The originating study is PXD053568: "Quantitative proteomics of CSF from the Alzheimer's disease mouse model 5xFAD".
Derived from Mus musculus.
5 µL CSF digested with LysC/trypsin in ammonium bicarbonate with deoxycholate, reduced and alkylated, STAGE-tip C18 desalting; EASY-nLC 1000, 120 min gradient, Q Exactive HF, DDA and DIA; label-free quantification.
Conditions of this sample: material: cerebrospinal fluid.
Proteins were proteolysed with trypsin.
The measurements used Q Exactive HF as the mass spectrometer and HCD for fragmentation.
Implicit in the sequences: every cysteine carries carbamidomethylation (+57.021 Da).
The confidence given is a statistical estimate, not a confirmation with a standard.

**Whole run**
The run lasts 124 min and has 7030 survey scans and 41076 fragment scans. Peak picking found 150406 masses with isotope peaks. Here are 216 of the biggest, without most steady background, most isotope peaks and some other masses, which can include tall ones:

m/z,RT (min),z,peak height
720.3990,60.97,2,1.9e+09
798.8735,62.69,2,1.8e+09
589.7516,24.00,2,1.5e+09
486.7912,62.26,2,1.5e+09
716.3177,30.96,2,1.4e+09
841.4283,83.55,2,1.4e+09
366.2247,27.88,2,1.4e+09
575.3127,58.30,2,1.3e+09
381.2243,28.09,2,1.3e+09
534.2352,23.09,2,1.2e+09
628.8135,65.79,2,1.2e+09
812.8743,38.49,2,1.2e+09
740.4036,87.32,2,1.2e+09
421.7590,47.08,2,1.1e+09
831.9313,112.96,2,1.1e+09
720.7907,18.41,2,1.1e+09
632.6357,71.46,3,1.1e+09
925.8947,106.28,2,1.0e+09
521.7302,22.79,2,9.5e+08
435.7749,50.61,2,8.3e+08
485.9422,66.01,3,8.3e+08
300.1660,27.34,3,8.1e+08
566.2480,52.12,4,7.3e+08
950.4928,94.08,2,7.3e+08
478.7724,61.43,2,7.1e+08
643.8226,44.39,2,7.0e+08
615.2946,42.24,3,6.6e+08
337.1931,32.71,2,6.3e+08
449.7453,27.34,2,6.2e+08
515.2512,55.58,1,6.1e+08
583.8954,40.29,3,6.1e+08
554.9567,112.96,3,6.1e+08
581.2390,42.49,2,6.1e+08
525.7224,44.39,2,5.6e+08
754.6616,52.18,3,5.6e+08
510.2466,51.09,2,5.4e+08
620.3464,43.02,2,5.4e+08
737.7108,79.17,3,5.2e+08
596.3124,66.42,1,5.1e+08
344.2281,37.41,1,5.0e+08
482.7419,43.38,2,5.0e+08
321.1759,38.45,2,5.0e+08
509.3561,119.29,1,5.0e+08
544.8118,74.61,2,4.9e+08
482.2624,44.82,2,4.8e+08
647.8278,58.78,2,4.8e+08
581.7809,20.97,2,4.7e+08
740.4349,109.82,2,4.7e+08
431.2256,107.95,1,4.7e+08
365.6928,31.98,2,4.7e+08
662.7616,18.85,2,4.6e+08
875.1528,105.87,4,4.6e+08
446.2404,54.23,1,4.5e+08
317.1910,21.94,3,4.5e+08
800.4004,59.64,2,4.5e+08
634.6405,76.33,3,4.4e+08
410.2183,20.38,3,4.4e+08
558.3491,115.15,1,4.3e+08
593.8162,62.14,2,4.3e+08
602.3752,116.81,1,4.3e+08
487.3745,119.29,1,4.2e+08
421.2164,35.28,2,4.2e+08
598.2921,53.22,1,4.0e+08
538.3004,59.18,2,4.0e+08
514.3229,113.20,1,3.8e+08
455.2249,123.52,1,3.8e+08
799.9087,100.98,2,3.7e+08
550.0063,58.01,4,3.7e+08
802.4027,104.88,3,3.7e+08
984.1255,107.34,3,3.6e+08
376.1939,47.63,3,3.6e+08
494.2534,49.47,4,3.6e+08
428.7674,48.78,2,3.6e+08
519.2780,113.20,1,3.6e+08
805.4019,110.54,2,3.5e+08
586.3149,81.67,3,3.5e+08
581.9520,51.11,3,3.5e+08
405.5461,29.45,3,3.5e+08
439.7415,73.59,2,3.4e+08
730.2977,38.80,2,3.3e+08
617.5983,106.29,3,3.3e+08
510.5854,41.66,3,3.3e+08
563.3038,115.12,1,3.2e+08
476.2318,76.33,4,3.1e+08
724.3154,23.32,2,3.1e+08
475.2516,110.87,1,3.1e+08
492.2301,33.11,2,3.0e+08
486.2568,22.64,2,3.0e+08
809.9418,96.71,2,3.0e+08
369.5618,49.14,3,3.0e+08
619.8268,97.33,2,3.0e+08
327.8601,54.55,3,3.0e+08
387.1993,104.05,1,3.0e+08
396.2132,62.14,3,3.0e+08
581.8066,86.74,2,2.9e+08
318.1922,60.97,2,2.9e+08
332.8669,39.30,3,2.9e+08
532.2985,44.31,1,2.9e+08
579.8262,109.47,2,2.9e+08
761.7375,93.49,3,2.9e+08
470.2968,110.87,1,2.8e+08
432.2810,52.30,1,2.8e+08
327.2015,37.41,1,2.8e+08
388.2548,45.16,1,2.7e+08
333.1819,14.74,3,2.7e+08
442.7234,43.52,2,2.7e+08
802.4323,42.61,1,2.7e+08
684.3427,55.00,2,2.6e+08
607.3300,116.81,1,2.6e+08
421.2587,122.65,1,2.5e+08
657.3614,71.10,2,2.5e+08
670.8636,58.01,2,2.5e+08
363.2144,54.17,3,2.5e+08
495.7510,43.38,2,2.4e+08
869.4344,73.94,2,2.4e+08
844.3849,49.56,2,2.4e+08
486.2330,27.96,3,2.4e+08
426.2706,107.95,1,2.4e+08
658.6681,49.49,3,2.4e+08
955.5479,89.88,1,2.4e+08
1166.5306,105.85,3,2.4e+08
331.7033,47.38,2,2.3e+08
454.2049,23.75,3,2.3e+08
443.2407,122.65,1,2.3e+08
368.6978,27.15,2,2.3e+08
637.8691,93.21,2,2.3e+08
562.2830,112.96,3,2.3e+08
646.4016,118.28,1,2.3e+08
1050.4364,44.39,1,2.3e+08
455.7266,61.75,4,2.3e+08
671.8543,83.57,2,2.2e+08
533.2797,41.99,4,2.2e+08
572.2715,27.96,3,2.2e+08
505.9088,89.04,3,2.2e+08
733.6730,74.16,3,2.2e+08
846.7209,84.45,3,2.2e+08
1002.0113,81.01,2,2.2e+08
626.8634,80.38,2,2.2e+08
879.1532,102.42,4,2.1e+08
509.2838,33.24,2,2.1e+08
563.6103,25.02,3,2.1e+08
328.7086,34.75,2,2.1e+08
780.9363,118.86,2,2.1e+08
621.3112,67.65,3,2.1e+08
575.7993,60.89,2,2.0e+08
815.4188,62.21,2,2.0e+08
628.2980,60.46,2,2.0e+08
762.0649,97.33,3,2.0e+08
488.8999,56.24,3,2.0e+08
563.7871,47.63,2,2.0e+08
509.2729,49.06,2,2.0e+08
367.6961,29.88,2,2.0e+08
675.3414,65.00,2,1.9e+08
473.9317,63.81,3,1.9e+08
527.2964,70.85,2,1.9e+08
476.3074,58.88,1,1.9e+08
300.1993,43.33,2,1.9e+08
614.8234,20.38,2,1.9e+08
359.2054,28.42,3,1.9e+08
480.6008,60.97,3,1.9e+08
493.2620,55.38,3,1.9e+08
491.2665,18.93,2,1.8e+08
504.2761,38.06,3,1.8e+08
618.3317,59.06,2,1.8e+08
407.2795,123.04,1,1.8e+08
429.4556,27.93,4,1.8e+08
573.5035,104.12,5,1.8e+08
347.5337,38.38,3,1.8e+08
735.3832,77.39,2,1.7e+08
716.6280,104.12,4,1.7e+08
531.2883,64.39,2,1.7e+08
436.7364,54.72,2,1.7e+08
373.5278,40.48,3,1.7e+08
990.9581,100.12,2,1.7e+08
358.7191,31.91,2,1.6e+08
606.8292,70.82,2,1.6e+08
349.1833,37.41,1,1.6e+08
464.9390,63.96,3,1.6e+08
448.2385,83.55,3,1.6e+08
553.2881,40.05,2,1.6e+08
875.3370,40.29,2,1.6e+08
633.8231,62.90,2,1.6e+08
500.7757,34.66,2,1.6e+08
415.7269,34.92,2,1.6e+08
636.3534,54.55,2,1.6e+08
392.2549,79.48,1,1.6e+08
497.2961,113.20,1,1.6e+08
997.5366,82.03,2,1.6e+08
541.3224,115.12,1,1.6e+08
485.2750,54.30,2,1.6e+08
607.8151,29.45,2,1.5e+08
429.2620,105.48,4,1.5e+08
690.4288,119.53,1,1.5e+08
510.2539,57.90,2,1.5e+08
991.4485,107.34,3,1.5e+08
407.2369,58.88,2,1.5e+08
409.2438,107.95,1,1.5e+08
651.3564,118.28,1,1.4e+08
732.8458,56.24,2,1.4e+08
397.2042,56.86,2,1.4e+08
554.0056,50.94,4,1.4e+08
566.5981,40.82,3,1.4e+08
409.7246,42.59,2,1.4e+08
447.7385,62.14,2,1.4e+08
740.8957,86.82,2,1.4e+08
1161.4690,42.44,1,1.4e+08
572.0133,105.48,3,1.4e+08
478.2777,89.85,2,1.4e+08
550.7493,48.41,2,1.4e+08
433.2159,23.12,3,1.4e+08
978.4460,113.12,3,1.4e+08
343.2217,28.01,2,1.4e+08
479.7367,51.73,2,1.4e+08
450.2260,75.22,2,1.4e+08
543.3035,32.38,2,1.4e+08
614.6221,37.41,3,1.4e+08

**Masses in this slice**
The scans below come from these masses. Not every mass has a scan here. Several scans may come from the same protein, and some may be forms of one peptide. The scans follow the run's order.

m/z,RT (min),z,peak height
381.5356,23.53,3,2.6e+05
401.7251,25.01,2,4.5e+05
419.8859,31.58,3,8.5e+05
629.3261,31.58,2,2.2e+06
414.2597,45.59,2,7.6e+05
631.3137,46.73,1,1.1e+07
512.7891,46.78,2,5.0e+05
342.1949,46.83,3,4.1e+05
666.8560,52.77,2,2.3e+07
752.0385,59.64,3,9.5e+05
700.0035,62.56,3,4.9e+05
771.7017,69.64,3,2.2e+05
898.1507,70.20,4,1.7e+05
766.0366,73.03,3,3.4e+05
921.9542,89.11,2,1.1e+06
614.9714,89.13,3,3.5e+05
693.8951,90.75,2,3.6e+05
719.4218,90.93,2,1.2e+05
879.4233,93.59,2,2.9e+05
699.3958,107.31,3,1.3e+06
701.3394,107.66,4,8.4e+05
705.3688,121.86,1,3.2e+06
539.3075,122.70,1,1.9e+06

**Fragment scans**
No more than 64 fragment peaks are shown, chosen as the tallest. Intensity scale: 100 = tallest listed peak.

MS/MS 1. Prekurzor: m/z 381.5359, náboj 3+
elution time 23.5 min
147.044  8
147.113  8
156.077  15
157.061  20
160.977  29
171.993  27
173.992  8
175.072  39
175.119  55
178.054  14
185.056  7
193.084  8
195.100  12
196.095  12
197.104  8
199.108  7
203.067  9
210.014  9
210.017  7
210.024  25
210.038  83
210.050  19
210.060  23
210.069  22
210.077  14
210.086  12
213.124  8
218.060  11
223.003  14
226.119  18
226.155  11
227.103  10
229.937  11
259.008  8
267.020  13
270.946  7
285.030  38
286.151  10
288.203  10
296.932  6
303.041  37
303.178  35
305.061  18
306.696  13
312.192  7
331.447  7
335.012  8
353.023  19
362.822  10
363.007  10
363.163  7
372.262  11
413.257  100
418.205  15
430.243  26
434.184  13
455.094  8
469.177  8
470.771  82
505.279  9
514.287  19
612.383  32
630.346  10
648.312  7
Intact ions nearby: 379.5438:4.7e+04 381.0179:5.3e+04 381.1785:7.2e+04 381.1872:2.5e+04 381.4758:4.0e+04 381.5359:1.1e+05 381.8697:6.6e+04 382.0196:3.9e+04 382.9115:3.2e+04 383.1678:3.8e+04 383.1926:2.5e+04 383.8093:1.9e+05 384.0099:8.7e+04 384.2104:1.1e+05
Fragment assignments: {"175.072": "a2", "175.119": "y1", "185.056": "b2-H2O", "203.067": "b2", "288.203": "y2", "306.696": "y5^2+", "413.257": "y7^2+", "470.771": "y8^2+", "505.279": "y9-H2O^2+", "514.287": "y9^2+", "612.383": "y5"}
ID: DSDGRPQVIR, 0.99

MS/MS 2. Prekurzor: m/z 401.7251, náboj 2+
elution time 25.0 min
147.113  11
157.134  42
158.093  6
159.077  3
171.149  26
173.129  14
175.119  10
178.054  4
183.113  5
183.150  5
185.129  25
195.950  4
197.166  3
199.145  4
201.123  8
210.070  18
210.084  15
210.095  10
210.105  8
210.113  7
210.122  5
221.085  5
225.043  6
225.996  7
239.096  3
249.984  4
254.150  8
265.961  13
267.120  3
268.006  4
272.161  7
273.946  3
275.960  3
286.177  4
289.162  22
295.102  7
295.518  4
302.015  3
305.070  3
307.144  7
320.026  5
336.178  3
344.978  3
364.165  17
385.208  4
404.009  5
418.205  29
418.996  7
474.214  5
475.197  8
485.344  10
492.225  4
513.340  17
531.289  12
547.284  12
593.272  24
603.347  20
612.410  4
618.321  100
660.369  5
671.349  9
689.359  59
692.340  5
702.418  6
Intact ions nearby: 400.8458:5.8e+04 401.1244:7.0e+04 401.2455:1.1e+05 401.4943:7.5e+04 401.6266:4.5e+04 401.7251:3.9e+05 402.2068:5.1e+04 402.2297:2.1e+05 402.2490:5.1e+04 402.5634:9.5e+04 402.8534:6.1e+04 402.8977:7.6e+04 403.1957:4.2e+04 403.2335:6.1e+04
Fragment assignments: {"157.134": "a2", "158.093": "y1-NH3", "159.077": "internal AS", "173.129": "internal SL-CO", "175.119": "y1", "183.113": "internal SL-H2O", "185.129": "b2", "201.123": "internal SL", "254.150": "b3-H2O", "272.161": "b3", "289.162": "y3", "336.178": "y7-H2O^2+", "418.205": "y4", "531.289": "y5", "618.321": "y6", "671.349": "y7-H2O", "689.359": "y7"}
ID: IASLEGGR, 0.99

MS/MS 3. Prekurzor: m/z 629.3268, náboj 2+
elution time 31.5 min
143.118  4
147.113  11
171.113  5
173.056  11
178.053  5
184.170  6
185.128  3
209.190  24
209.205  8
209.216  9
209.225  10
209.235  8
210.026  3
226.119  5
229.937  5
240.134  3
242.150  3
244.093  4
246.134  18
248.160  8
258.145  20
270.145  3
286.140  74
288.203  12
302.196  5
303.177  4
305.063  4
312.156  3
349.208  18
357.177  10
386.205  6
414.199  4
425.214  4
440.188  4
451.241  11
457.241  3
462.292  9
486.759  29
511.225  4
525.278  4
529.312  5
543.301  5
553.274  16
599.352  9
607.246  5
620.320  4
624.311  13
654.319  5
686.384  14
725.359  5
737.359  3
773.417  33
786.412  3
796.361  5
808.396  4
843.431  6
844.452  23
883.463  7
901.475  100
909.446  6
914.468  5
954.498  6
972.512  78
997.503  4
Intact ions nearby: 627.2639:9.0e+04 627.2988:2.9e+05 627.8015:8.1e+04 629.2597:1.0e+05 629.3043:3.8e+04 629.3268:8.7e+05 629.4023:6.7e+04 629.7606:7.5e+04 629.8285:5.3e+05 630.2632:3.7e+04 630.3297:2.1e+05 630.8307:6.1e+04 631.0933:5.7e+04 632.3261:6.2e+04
Fragment assignments: {"143.118": "internal GL-CO", "147.113": "y1", "171.113": "internal GL", "173.056": "b2", "185.128": "internal LA", "242.150": "internal GLA", "248.160": "y2", "258.145": "a3", "286.140": "b3", "349.208": "y3", "357.177": "b4", "386.205": "a5", "414.199": "b5", "425.214": "internal SSHI", "451.241": "y9^2+", "462.292": "y4", "486.759": "y10^2+", "543.301": "y11^2+", "599.352": "y5", "620.320": "p-H2O^2+", "686.384": "y6", "773.417": "y7", "796.361": "b9", "844.452": "y8", "883.463": "y9-H2O", "901.475": "y9", "909.446": "b10", "954.498": "y10-H2O", "972.512": "y10"}
ID: DGLAGASSHITTK, 0.99

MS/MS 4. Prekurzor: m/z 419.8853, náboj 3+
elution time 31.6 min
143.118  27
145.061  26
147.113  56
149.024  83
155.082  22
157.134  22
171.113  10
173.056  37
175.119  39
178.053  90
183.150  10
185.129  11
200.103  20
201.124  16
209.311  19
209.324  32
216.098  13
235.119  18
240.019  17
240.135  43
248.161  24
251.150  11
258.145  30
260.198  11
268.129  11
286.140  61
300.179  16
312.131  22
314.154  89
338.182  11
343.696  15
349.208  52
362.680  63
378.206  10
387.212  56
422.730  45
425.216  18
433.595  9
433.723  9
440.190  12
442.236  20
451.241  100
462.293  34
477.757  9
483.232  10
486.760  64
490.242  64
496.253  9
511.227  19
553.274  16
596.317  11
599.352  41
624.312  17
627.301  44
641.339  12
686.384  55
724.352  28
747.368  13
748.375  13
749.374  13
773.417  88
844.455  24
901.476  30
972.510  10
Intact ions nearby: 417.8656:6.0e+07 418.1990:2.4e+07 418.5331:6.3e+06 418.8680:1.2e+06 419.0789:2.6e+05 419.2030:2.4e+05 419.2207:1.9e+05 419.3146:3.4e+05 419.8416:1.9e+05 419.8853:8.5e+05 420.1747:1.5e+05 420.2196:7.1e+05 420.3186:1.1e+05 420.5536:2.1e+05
The same neutral mass as scan 3, in a different charge state and at about the same time. The peaks in common include that scan's y5, y6, y7, y8, y9, y9^2+, y10 and y10^2+.
Fragment assignments: {"143.118": "internal GL-CO", "145.061": "a2", "147.113": "y1", "157.134": "internal LA-CO", "171.113": "internal GL", "173.056": "b2", "185.129": "internal LA", "200.103": "internal AGA", "216.098": "internal GAS", "248.161": "y2", "251.150": "internal HI", "258.145": "a3", "268.129": "b3-H2O", "286.140": "b3", "300.179": "y5^2+", "312.131": "internal SSH", "338.182": "internal SHI", "343.696": "y6^2+", "349.208": "y3", "378.206": "y7-H2O^2+", "387.212": "y7^2+", "422.730": "y8^2+", "425.216": "internal SSHI", "442.236": "y9-H2O^2+", "451.241": "y9^2+", "462.293": "y4", "477.757": "y10-H2O^2+", "486.760": "y10^2+", "599.352": "y5", "686.384": "y6", "773.417": "y7", "844.455": "y8", "901.476": "y9", "972.510": "y10"}
ID: DGLAGASSHITTK, 0.99

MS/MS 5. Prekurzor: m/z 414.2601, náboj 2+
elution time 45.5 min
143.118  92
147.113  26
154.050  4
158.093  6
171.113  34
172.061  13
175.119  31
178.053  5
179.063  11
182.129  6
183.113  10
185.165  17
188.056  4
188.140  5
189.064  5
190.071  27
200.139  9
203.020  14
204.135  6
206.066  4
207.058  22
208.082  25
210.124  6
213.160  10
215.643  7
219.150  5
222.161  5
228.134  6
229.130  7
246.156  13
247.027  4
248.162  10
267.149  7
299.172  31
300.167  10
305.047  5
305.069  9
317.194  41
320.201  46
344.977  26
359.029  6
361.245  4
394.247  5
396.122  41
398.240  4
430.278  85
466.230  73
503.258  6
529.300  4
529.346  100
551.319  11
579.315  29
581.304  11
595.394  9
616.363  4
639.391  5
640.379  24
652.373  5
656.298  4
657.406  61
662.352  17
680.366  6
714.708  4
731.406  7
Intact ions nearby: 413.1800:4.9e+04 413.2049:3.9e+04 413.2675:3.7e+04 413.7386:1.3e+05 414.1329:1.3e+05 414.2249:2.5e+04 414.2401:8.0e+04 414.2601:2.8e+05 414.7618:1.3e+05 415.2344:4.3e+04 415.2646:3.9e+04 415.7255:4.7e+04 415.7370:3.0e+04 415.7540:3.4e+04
Fragment assignments: {"143.118": "a2", "158.093": "y1-NH3", "171.113": "b2", "175.119": "y1", "185.165": "internal VI-CO", "200.139": "internal QV-CO", "213.160": "internal VI", "215.643": "y4^2+", "228.134": "internal QV", "229.130": "y2-NH3", "246.156": "y2", "299.172": "b3", "300.167": "y3-NH3", "317.194": "y3", "398.240": "b4", "430.278": "y4", "529.346": "y5", "640.379": "y6-NH3", "657.406": "y6"}
ID: GLQVIAAR, 0.99

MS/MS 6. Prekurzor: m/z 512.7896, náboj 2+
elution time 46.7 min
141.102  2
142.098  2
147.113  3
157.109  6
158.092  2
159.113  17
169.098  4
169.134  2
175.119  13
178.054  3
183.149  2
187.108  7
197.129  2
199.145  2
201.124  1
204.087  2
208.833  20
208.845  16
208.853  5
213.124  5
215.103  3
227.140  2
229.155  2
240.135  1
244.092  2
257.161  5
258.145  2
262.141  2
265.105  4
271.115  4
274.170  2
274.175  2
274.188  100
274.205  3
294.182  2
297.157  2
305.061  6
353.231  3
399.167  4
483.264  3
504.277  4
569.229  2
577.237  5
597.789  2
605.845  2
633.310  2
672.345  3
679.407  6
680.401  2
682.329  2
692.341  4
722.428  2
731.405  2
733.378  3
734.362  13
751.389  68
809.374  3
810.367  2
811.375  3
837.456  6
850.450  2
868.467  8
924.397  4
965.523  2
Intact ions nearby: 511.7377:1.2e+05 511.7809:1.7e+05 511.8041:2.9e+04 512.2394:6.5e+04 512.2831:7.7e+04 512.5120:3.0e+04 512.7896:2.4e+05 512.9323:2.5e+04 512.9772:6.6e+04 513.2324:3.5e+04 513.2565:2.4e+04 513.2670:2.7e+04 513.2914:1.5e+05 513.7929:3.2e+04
Fragment assignments: {"157.109": "y1-H2O", "158.092": "y1-NH3", "169.134": "internal PV-CO", "175.119": "y1", "187.108": "internal DV-CO", "197.129": "internal PV", "215.103": "internal DV", "257.161": "y2-NH3", "274.188": "y2", "294.182": "internal PVP", "353.231": "b3", "399.167": "internal PWD", "504.277": "p-NH3^2+", "672.345": "y5", "733.378": "b6-H2O", "734.362": "b6-NH3", "751.389": "b6", "850.450": "b7", "868.467": "y7"}
ID: RPVPWDVR, 0.95

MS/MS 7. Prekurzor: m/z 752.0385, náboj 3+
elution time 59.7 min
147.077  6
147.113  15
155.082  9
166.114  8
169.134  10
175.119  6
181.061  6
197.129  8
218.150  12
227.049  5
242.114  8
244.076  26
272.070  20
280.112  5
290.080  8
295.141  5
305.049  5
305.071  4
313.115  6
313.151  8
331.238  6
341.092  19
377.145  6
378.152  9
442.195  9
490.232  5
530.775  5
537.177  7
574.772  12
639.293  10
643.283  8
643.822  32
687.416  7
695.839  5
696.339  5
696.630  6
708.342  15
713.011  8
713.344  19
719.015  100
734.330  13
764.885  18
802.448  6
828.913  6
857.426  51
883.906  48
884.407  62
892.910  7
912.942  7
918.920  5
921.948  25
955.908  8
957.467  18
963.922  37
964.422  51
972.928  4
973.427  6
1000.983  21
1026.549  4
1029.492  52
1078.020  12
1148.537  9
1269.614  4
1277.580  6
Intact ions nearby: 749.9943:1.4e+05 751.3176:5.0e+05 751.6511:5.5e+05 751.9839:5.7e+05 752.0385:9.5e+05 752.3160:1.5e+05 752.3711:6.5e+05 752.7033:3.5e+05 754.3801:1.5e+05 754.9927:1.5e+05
Fragment assignments: {"166.114": "y2^2+", "169.134": "a2", "175.119": "y1", "197.129": "b2", "242.114": "internal PGS", "313.151": "internal PGSA", "442.195": "internal PGSAE", "530.775": "y9^2+", "643.822": "y11^2+", "708.342": "y12^2+", "719.015": "y20^3+", "764.885": "y13^2+", "828.913": "y14^2+", "857.426": "y15^2+", "912.942": "y16-H2O^2+", "921.948": "y16^2+", "957.467": "y17^2+", "1000.983": "y18^2+", "1029.492": "y19^2+", "1078.020": "y20^2+", "1269.614": "y11-NH3"}
ID: VPGSAEGQLEPETAAEEVERR, 0.99

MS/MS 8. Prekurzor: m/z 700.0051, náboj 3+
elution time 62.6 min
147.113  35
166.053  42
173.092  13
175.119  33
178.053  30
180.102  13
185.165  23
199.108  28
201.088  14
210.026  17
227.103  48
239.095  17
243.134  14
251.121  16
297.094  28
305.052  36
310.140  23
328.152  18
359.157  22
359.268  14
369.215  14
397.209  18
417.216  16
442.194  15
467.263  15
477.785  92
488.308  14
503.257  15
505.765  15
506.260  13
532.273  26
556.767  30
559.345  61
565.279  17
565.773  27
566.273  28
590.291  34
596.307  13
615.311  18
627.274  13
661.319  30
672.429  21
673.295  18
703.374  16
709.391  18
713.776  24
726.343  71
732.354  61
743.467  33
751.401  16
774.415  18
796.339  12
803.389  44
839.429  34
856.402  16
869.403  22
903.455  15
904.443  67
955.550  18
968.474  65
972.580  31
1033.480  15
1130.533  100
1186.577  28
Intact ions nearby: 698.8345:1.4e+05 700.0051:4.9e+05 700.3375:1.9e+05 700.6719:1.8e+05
Fragment assignments: {"175.119": "y1", "310.140": "internal PET-H2O", "328.152": "internal PET", "442.194": "internal PGSAE", "532.273": "y4", "556.767": "y10-H2O^2+", "565.773": "y10^2+", "566.273": "y10^2+ M+1", "661.319": "y5", "726.343": "b8", "732.354": "y6", "803.389": "y7", "839.429": "b9", "904.443": "y8", "968.474": "b10", "1033.480": "y9", "1130.533": "y10"}
ID: VPGSAEGQLEPETAAEEVER, 0.99

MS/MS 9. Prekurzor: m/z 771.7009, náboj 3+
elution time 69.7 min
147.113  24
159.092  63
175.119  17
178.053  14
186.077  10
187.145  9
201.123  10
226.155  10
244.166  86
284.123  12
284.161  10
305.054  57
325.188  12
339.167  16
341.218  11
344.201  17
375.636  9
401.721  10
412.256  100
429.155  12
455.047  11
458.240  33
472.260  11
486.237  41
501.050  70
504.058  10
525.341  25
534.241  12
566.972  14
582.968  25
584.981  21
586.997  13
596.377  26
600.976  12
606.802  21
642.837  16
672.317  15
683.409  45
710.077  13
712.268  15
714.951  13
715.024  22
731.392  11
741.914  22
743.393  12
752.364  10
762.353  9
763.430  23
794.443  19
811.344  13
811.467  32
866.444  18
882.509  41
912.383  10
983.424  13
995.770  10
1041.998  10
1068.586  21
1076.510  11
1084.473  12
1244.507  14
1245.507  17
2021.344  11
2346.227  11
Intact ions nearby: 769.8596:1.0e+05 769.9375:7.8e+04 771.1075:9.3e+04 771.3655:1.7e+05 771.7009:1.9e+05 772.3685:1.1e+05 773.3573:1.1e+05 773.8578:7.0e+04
Fragment assignments: {"147.113": "y1", "159.092": "imm. W", "201.123": "internal VT", "226.155": "y2-H2O", "244.166": "y2", "284.123": "internal PGE", "412.256": "y4", "429.155": "b4", "525.341": "y5", "596.377": "y6", "683.409": "y7", "712.268": "b7", "752.364": "y21^3+", "794.443": "y8-NH3", "811.344": "b8", "811.467": "y8", "882.509": "y9", "912.383": "b9", "983.424": "b10", "1068.586": "y10", "1084.473": "b11", "1244.507": "b12", "1245.507": "b12 M+1"}
ID: GM[+15.9949]SHPGEVTATCWAQSALPAPK with an M+1 precursor, 0.90; alternatively GMSH[+15.9949]PGEVTATCWAQSALPAPK with an M+1 precursor, 0.05
Positional isomers that this scan does not fully resolve.

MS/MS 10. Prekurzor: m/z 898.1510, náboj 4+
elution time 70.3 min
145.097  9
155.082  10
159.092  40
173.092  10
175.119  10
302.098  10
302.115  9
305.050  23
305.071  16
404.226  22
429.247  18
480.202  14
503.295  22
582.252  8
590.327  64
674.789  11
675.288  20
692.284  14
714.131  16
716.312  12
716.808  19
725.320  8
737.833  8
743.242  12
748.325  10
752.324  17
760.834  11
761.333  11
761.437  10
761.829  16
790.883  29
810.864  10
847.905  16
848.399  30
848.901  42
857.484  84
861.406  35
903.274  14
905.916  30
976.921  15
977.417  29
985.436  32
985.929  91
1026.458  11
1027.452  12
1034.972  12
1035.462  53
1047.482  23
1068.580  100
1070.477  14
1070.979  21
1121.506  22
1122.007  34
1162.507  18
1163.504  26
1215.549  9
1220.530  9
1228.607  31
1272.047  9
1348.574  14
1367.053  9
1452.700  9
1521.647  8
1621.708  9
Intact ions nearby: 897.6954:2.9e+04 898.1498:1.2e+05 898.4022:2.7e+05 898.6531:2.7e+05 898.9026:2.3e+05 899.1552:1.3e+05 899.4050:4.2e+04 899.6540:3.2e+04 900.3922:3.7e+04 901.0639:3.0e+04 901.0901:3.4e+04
Fragment assignments: {"145.097": "internal TA-CO", "155.082": "internal PG", "159.092": "imm. W", "173.092": "internal TA", "175.119": "y1", "302.098": "internal DGE", "302.115": "internal WD", "404.226": "y4", "429.247": "y9^2+", "480.202": "b3", "503.295": "y5", "590.327": "y6", "674.789": "b11^2+", "716.312": "b12-H2O^2+", "716.808": "b12-NH3^2+", "725.320": "b12^2+", "748.325": "b6", "752.324": "b13-NH3^2+", "760.834": "b13^2+", "761.333": "b13^2+ M+1", "761.829": "b13^2+ M+2", "790.883": "y16^2+", "848.399": "y17^2+", "848.901": "y17^2+ M+1", "857.484": "y9", "861.406": "b7", "905.916": "y18^2+", "976.921": "y19-H2O^2+", "977.417": "y19-NH3^2+", "985.929": "y19^2+", "1026.458": "y20-H2O^2+", "1035.462": "y20^2+", "1047.482": "b8", "1068.580": "y11", "1070.979": "y21^2+", "1121.506": "y22^2+", "1122.007": "y22^2+ M+1", "1162.507": "b9", "1228.607": "y12", "1272.047": "y25^2+", "1348.574": "b11", "1367.053": "b24^2+", "1452.700": "y14"}
ID: YCRPNGLWDGETAVCDN[+0.9840]GASHCPNPGISVGTAR, 0.95

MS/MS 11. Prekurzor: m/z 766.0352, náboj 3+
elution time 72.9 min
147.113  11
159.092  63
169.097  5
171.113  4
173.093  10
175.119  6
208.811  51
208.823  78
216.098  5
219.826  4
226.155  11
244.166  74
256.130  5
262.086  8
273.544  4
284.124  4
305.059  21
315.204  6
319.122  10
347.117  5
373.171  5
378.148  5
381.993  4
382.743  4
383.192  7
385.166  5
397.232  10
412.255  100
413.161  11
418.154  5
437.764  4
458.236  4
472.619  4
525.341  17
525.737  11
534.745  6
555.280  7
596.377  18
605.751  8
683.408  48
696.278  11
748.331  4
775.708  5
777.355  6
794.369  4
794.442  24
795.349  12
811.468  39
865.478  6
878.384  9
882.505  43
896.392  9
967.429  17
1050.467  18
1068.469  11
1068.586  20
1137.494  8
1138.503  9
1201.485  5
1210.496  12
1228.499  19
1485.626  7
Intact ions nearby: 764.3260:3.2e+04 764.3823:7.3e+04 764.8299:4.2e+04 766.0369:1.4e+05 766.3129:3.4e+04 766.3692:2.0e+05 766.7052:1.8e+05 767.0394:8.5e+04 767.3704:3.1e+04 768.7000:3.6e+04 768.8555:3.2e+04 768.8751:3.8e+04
Fragment assignments: {"147.113": "y1", "159.092": "imm. W", "169.097": "internal PA", "173.093": "internal TA", "216.098": "internal QS", "226.155": "y2-H2O", "244.166": "y2", "262.086": "internal TC", "284.124": "b6^2+", "315.204": "y3", "319.122": "internal CW-CO", "347.117": "internal CW", "383.192": "internal PGEV", "385.166": "a4", "397.232": "y8-H2O^2+", "412.255": "y4", "413.161": "b4", "418.154": "internal CWA", "525.341": "y5", "525.737": "b11-H2O^2+", "534.745": "b11^2+", "555.280": "internal PGEVTA", "596.377": "y6", "605.751": "b12-H2O^2+", "683.408": "y7", "696.278": "b7", "794.442": "y8-NH3", "795.349": "b8", "811.468": "y8", "865.478": "y9-NH3", "878.384": "b9-H2O", "882.505": "y9", "896.392": "b9", "967.429": "b10", "1050.467": "b11-H2O", "1068.469": "b11", "1068.586": "y10", "1210.496": "b12-H2O", "1228.499": "b12", "1485.626": "b14"}
ID: GMSHPGEVTATCWAQSALPAPK, 0.99

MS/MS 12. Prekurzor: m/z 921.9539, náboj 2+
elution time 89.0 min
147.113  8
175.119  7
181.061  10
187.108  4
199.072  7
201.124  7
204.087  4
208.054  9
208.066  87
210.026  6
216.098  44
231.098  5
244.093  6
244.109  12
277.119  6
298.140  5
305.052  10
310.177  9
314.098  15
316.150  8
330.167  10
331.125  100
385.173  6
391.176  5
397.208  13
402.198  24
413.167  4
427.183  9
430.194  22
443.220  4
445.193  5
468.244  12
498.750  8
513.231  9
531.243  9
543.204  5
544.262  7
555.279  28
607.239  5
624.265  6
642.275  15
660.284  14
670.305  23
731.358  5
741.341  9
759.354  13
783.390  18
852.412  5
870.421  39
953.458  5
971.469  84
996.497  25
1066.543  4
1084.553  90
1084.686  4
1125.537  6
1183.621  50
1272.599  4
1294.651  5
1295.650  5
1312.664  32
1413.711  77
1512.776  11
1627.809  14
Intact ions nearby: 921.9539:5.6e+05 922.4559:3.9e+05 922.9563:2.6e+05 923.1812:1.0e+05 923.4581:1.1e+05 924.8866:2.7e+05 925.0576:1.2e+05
Fragment assignments: {"147.113": "y1", "199.072": "b2-NH3", "201.124": "internal VT", "216.098": "b2", "231.098": "internal TE", "244.093": "internal QD", "298.140": "internal DVT-H2O", "310.177": "y2", "314.098": "b3-NH3", "316.150": "internal DVT", "330.167": "internal VTE", "331.125": "b3", "397.208": "y3", "402.198": "a4", "413.167": "b4-NH3", "430.194": "b4", "445.193": "internal DVTE", "468.244": "y4", "513.231": "b5-H2O", "531.243": "b5", "555.279": "y5", "642.275": "b6-H2O", "660.284": "b6", "670.305": "y6", "731.358": "a7", "741.341": "b7-H2O", "759.354": "b7", "783.390": "y7", "852.412": "y8-H2O", "870.421": "y8", "953.458": "y9-H2O", "971.469": "y9", "1066.543": "y10-H2O", "1084.553": "y10", "1183.621": "y11", "1294.651": "y12-H2O", "1295.650": "y12-H2O M+1", "1312.664": "y12", "1413.711": "y13", "1512.776": "y14", "1627.809": "y15"}
ID: SQDVTEVITSLDSASYK, 0.99

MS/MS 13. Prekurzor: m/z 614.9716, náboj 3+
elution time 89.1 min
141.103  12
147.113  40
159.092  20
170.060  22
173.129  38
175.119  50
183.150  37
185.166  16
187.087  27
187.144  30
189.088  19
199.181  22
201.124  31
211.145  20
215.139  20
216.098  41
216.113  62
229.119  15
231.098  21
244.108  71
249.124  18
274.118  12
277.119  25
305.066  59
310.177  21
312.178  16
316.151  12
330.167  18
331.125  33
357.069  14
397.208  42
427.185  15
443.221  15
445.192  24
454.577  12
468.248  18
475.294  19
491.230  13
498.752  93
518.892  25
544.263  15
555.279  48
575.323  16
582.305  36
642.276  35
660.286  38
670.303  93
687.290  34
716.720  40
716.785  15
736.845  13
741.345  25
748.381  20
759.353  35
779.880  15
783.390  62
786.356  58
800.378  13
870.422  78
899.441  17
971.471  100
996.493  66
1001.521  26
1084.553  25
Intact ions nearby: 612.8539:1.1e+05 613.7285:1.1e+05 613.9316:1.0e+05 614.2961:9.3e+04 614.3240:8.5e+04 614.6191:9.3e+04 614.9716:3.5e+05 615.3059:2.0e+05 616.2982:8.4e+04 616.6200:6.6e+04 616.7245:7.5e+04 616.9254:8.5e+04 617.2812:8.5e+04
Same neutral mass as scan 12, at another charge and at about the same time. Recurring here: that scan's y3, y4, y5, y6, y7, y8, y9 and y10.
Fragment assignments: {"147.113": "y1", "216.098": "b2", "310.177": "y2", "316.151": "internal DVT", "330.167": "internal VTE", "331.125": "b3", "397.208": "y3", "445.192": "internal DVTE", "468.248": "y4", "555.279": "y5", "642.276": "b6-H2O", "660.286": "b6", "670.303": "y6", "741.345": "b7-H2O", "748.381": "y14-NH3^2+", "759.353": "b7", "783.390": "y7", "870.422": "y8", "971.471": "y9", "1084.553": "y10"}
ID: SQDVTEVITSLDSASYK, 0.99

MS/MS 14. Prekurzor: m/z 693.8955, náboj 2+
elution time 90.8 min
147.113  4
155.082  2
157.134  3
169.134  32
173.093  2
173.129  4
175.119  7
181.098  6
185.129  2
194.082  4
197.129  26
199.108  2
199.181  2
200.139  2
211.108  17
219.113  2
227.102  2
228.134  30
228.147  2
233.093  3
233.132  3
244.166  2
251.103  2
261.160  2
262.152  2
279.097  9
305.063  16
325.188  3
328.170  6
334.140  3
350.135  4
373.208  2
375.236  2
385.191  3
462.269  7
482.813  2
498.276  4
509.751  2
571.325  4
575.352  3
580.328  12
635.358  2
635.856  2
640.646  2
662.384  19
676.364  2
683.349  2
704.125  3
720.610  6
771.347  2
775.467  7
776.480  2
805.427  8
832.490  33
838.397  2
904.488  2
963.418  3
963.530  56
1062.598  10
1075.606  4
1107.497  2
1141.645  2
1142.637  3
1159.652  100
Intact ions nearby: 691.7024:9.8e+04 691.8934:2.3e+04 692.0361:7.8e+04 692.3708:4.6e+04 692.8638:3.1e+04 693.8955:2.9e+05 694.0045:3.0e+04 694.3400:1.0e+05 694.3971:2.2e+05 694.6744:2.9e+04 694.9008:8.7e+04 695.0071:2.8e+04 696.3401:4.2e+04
Fragment assignments: {"169.134": "internal PV-CO", "175.119": "y1", "197.129": "internal PV", "200.139": "a2", "211.108": "b2-NH3", "228.134": "b2", "262.152": "y2", "325.188": "b3", "328.170": "internal PVM", "375.236": "y3", "385.191": "internal PVMG", "462.269": "y4", "498.276": "internal PVMGI", "571.325": "y11-H2O^2+", "575.352": "y5", "580.328": "y11^2+", "635.358": "y12-H2O^2+", "635.856": "y12-H2O^2+ M+1", "662.384": "y6", "775.467": "y7", "832.490": "y8", "963.530": "y9", "1062.598": "y10", "1141.645": "y11-H2O", "1159.652": "y11"}
ID: VQPVMGISLSLSR, 0.99

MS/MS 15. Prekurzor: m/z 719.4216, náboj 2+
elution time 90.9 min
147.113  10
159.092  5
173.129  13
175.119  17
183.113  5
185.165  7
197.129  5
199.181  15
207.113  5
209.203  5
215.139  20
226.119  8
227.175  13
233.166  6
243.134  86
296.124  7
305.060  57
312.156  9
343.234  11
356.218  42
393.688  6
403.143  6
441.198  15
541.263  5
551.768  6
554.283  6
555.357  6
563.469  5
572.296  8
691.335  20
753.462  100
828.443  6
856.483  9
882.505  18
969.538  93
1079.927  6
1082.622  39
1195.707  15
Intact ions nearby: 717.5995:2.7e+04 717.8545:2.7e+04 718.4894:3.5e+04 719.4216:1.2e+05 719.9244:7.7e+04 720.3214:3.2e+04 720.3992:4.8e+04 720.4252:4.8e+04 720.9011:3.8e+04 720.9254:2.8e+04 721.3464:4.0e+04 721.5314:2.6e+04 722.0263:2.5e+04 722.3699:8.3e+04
Fragment assignments: {"175.119": "y1", "199.181": "internal II-CO", "215.139": "a2", "227.175": "internal II", "243.134": "b2", "356.218": "b3", "555.357": "y5", "753.462": "y7", "882.505": "y8", "969.538": "y9", "1082.622": "y10", "1195.707": "y11"}
ID: LEIISEPTGPLLR, 0.99

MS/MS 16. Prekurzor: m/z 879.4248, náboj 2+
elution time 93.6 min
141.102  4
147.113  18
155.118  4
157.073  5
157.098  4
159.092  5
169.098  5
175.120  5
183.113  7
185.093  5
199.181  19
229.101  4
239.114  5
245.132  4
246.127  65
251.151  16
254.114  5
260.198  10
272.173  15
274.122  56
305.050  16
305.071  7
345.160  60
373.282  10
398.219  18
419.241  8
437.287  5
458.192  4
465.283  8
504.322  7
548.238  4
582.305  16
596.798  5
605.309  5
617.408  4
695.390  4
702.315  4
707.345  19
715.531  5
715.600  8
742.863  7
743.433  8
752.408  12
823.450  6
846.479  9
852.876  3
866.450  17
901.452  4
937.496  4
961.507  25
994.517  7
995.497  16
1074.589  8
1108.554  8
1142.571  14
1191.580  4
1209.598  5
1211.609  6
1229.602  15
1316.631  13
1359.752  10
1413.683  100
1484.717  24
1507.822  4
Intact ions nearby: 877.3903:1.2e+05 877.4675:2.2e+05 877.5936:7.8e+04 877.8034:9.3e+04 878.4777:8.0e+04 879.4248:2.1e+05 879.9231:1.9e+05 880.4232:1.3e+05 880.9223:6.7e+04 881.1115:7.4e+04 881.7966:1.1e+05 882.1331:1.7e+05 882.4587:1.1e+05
Fragment assignments: {"141.102": "internal AP-CO", "157.098": "internal PS-CO", "169.098": "internal AP", "175.120": "y1", "185.093": "internal PS", "246.127": "a2", "272.173": "y2", "274.122": "b2", "345.160": "b3", "419.241": "y3", "548.238": "internal PSSFE", "582.305": "y4", "695.390": "y5", "707.345": "y12^2+", "742.863": "y13^2+", "752.408": "y6", "866.450": "y7", "995.497": "y8", "1142.571": "y9", "1229.602": "y10", "1316.631": "y11", "1413.683": "y12", "1484.717": "y13"}
ID: CLAPSSFENGIYFPR, 0.99

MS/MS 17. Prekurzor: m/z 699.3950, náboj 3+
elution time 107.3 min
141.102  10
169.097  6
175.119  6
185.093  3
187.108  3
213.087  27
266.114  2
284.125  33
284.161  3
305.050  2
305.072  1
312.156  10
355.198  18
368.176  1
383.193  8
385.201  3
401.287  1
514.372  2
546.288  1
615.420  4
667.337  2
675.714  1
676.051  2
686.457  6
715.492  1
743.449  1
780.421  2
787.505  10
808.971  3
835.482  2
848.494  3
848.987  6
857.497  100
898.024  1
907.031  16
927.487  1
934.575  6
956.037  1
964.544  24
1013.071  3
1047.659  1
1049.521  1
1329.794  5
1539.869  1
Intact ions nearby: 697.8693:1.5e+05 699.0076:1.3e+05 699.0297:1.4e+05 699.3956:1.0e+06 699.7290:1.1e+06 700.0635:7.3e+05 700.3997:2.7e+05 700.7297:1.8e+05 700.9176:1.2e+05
Fragment assignments: {"141.102": "a2", "169.097": "b2", "175.119": "y1", "185.093": "internal PD-CO", "213.087": "internal PD", "266.114": "b3-H2O", "284.125": "b3", "312.156": "internal PDV", "355.198": "a4", "383.193": "b4", "385.201": "internal PMR", "401.287": "y3", "514.372": "y4", "615.420": "y5", "667.337": "internal PMRPGQ", "675.714": "y18^3+", "676.051": "y18^3+ M+1", "686.457": "y6", "743.449": "y13^2+", "787.505": "y7", "808.971": "y14^2+", "848.494": "y15-H2O^2+", "848.987": "y15-NH3^2+", "857.497": "y15^2+", "898.024": "y16-H2O^2+", "907.031": "y16^2+", "934.575": "y8", "956.037": "y17-NH3^2+", "964.544": "y17^2+", "1013.071": "y18^2+", "1047.659": "y9", "1049.521": "b10", "1329.794": "y12"}
ID: APDVPMRPGQLFTATLLLR, 0.99

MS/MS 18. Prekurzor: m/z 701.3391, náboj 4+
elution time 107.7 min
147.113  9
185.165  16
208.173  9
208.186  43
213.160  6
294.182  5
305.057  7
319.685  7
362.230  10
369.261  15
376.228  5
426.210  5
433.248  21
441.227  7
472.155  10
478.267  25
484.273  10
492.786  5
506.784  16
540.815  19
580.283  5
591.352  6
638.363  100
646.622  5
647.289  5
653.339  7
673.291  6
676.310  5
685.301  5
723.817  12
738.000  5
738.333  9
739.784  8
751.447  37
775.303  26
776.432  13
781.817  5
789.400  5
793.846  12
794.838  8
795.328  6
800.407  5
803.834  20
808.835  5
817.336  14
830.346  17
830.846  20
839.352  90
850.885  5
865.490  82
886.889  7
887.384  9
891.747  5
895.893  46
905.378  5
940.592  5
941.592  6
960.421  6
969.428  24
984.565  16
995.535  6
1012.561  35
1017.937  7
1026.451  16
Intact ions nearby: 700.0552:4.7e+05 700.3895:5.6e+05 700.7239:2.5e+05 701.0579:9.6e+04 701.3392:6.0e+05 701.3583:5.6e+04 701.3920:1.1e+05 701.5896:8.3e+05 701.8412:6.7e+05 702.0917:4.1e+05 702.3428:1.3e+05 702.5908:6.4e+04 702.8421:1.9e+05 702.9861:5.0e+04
Fragment assignments: none made
ID: not identified

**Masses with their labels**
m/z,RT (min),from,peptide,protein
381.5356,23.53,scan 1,DSDGRPQVIR,Tnxb
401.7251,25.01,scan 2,IASLEGGR,Tmem132a
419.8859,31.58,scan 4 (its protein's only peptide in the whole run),DGLAGASSHITTK,Gfra1 (rests on one peptide)
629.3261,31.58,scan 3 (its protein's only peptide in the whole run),DGLAGASSHITTK,Gfra1 (rests on one peptide)
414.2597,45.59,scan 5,GLQVIAAR,Tmem132a
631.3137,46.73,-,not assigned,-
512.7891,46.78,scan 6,RPVPWDVR,Tmem132a
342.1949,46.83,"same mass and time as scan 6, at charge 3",RPVPWDVR,Tmem132a
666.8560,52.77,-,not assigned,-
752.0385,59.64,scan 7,VPGSAEGQLEPETAAEEVERR,Tmem132a
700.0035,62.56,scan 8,VPGSAEGQLEPETAAEEVER,Tmem132a
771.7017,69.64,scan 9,GM[+15.9949]SHPGEVTATCWAQSALPAPK with an M+1 precursor (site uncertain),Tmem132a
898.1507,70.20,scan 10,YCRPNGLWDGETAVCDN[+0.9840]GASHCPNPGISVGTAR,C2
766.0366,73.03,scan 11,GMSHPGEVTATCWAQSALPAPK,Tmem132a
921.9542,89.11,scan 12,SQDVTEVITSLDSASYK,C2
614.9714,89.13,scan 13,SQDVTEVITSLDSASYK,C2
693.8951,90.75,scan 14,VQPVMGISLSLSR,Tmem132a
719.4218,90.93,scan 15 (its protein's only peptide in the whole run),LEIISEPTGPLLR,Mfrp (rests on one peptide)
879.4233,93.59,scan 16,CLAPSSFENGIYFPR,C2
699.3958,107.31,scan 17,APDVPMRPGQLFTATLLLR,Tmem132a
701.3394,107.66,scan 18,not assigned,-
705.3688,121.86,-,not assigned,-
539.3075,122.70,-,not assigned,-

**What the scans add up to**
- Scans 2, 5, 6, 7, 8, 9, 11, 14 and 17: 8 peptides of Transmembrane protein 132A (Tmem132a, Q922P8). These scans cover residues 113-120, 256-274, 291-298, 510-530, 587-594 and 636-670 of its 1018 residues.
- Scans 10, 12, 13 and 16: 3 peptides of Complement C2 (C2, P21180). These scans cover residues 94-108, 135-167 and 320-336 of its 760 residues.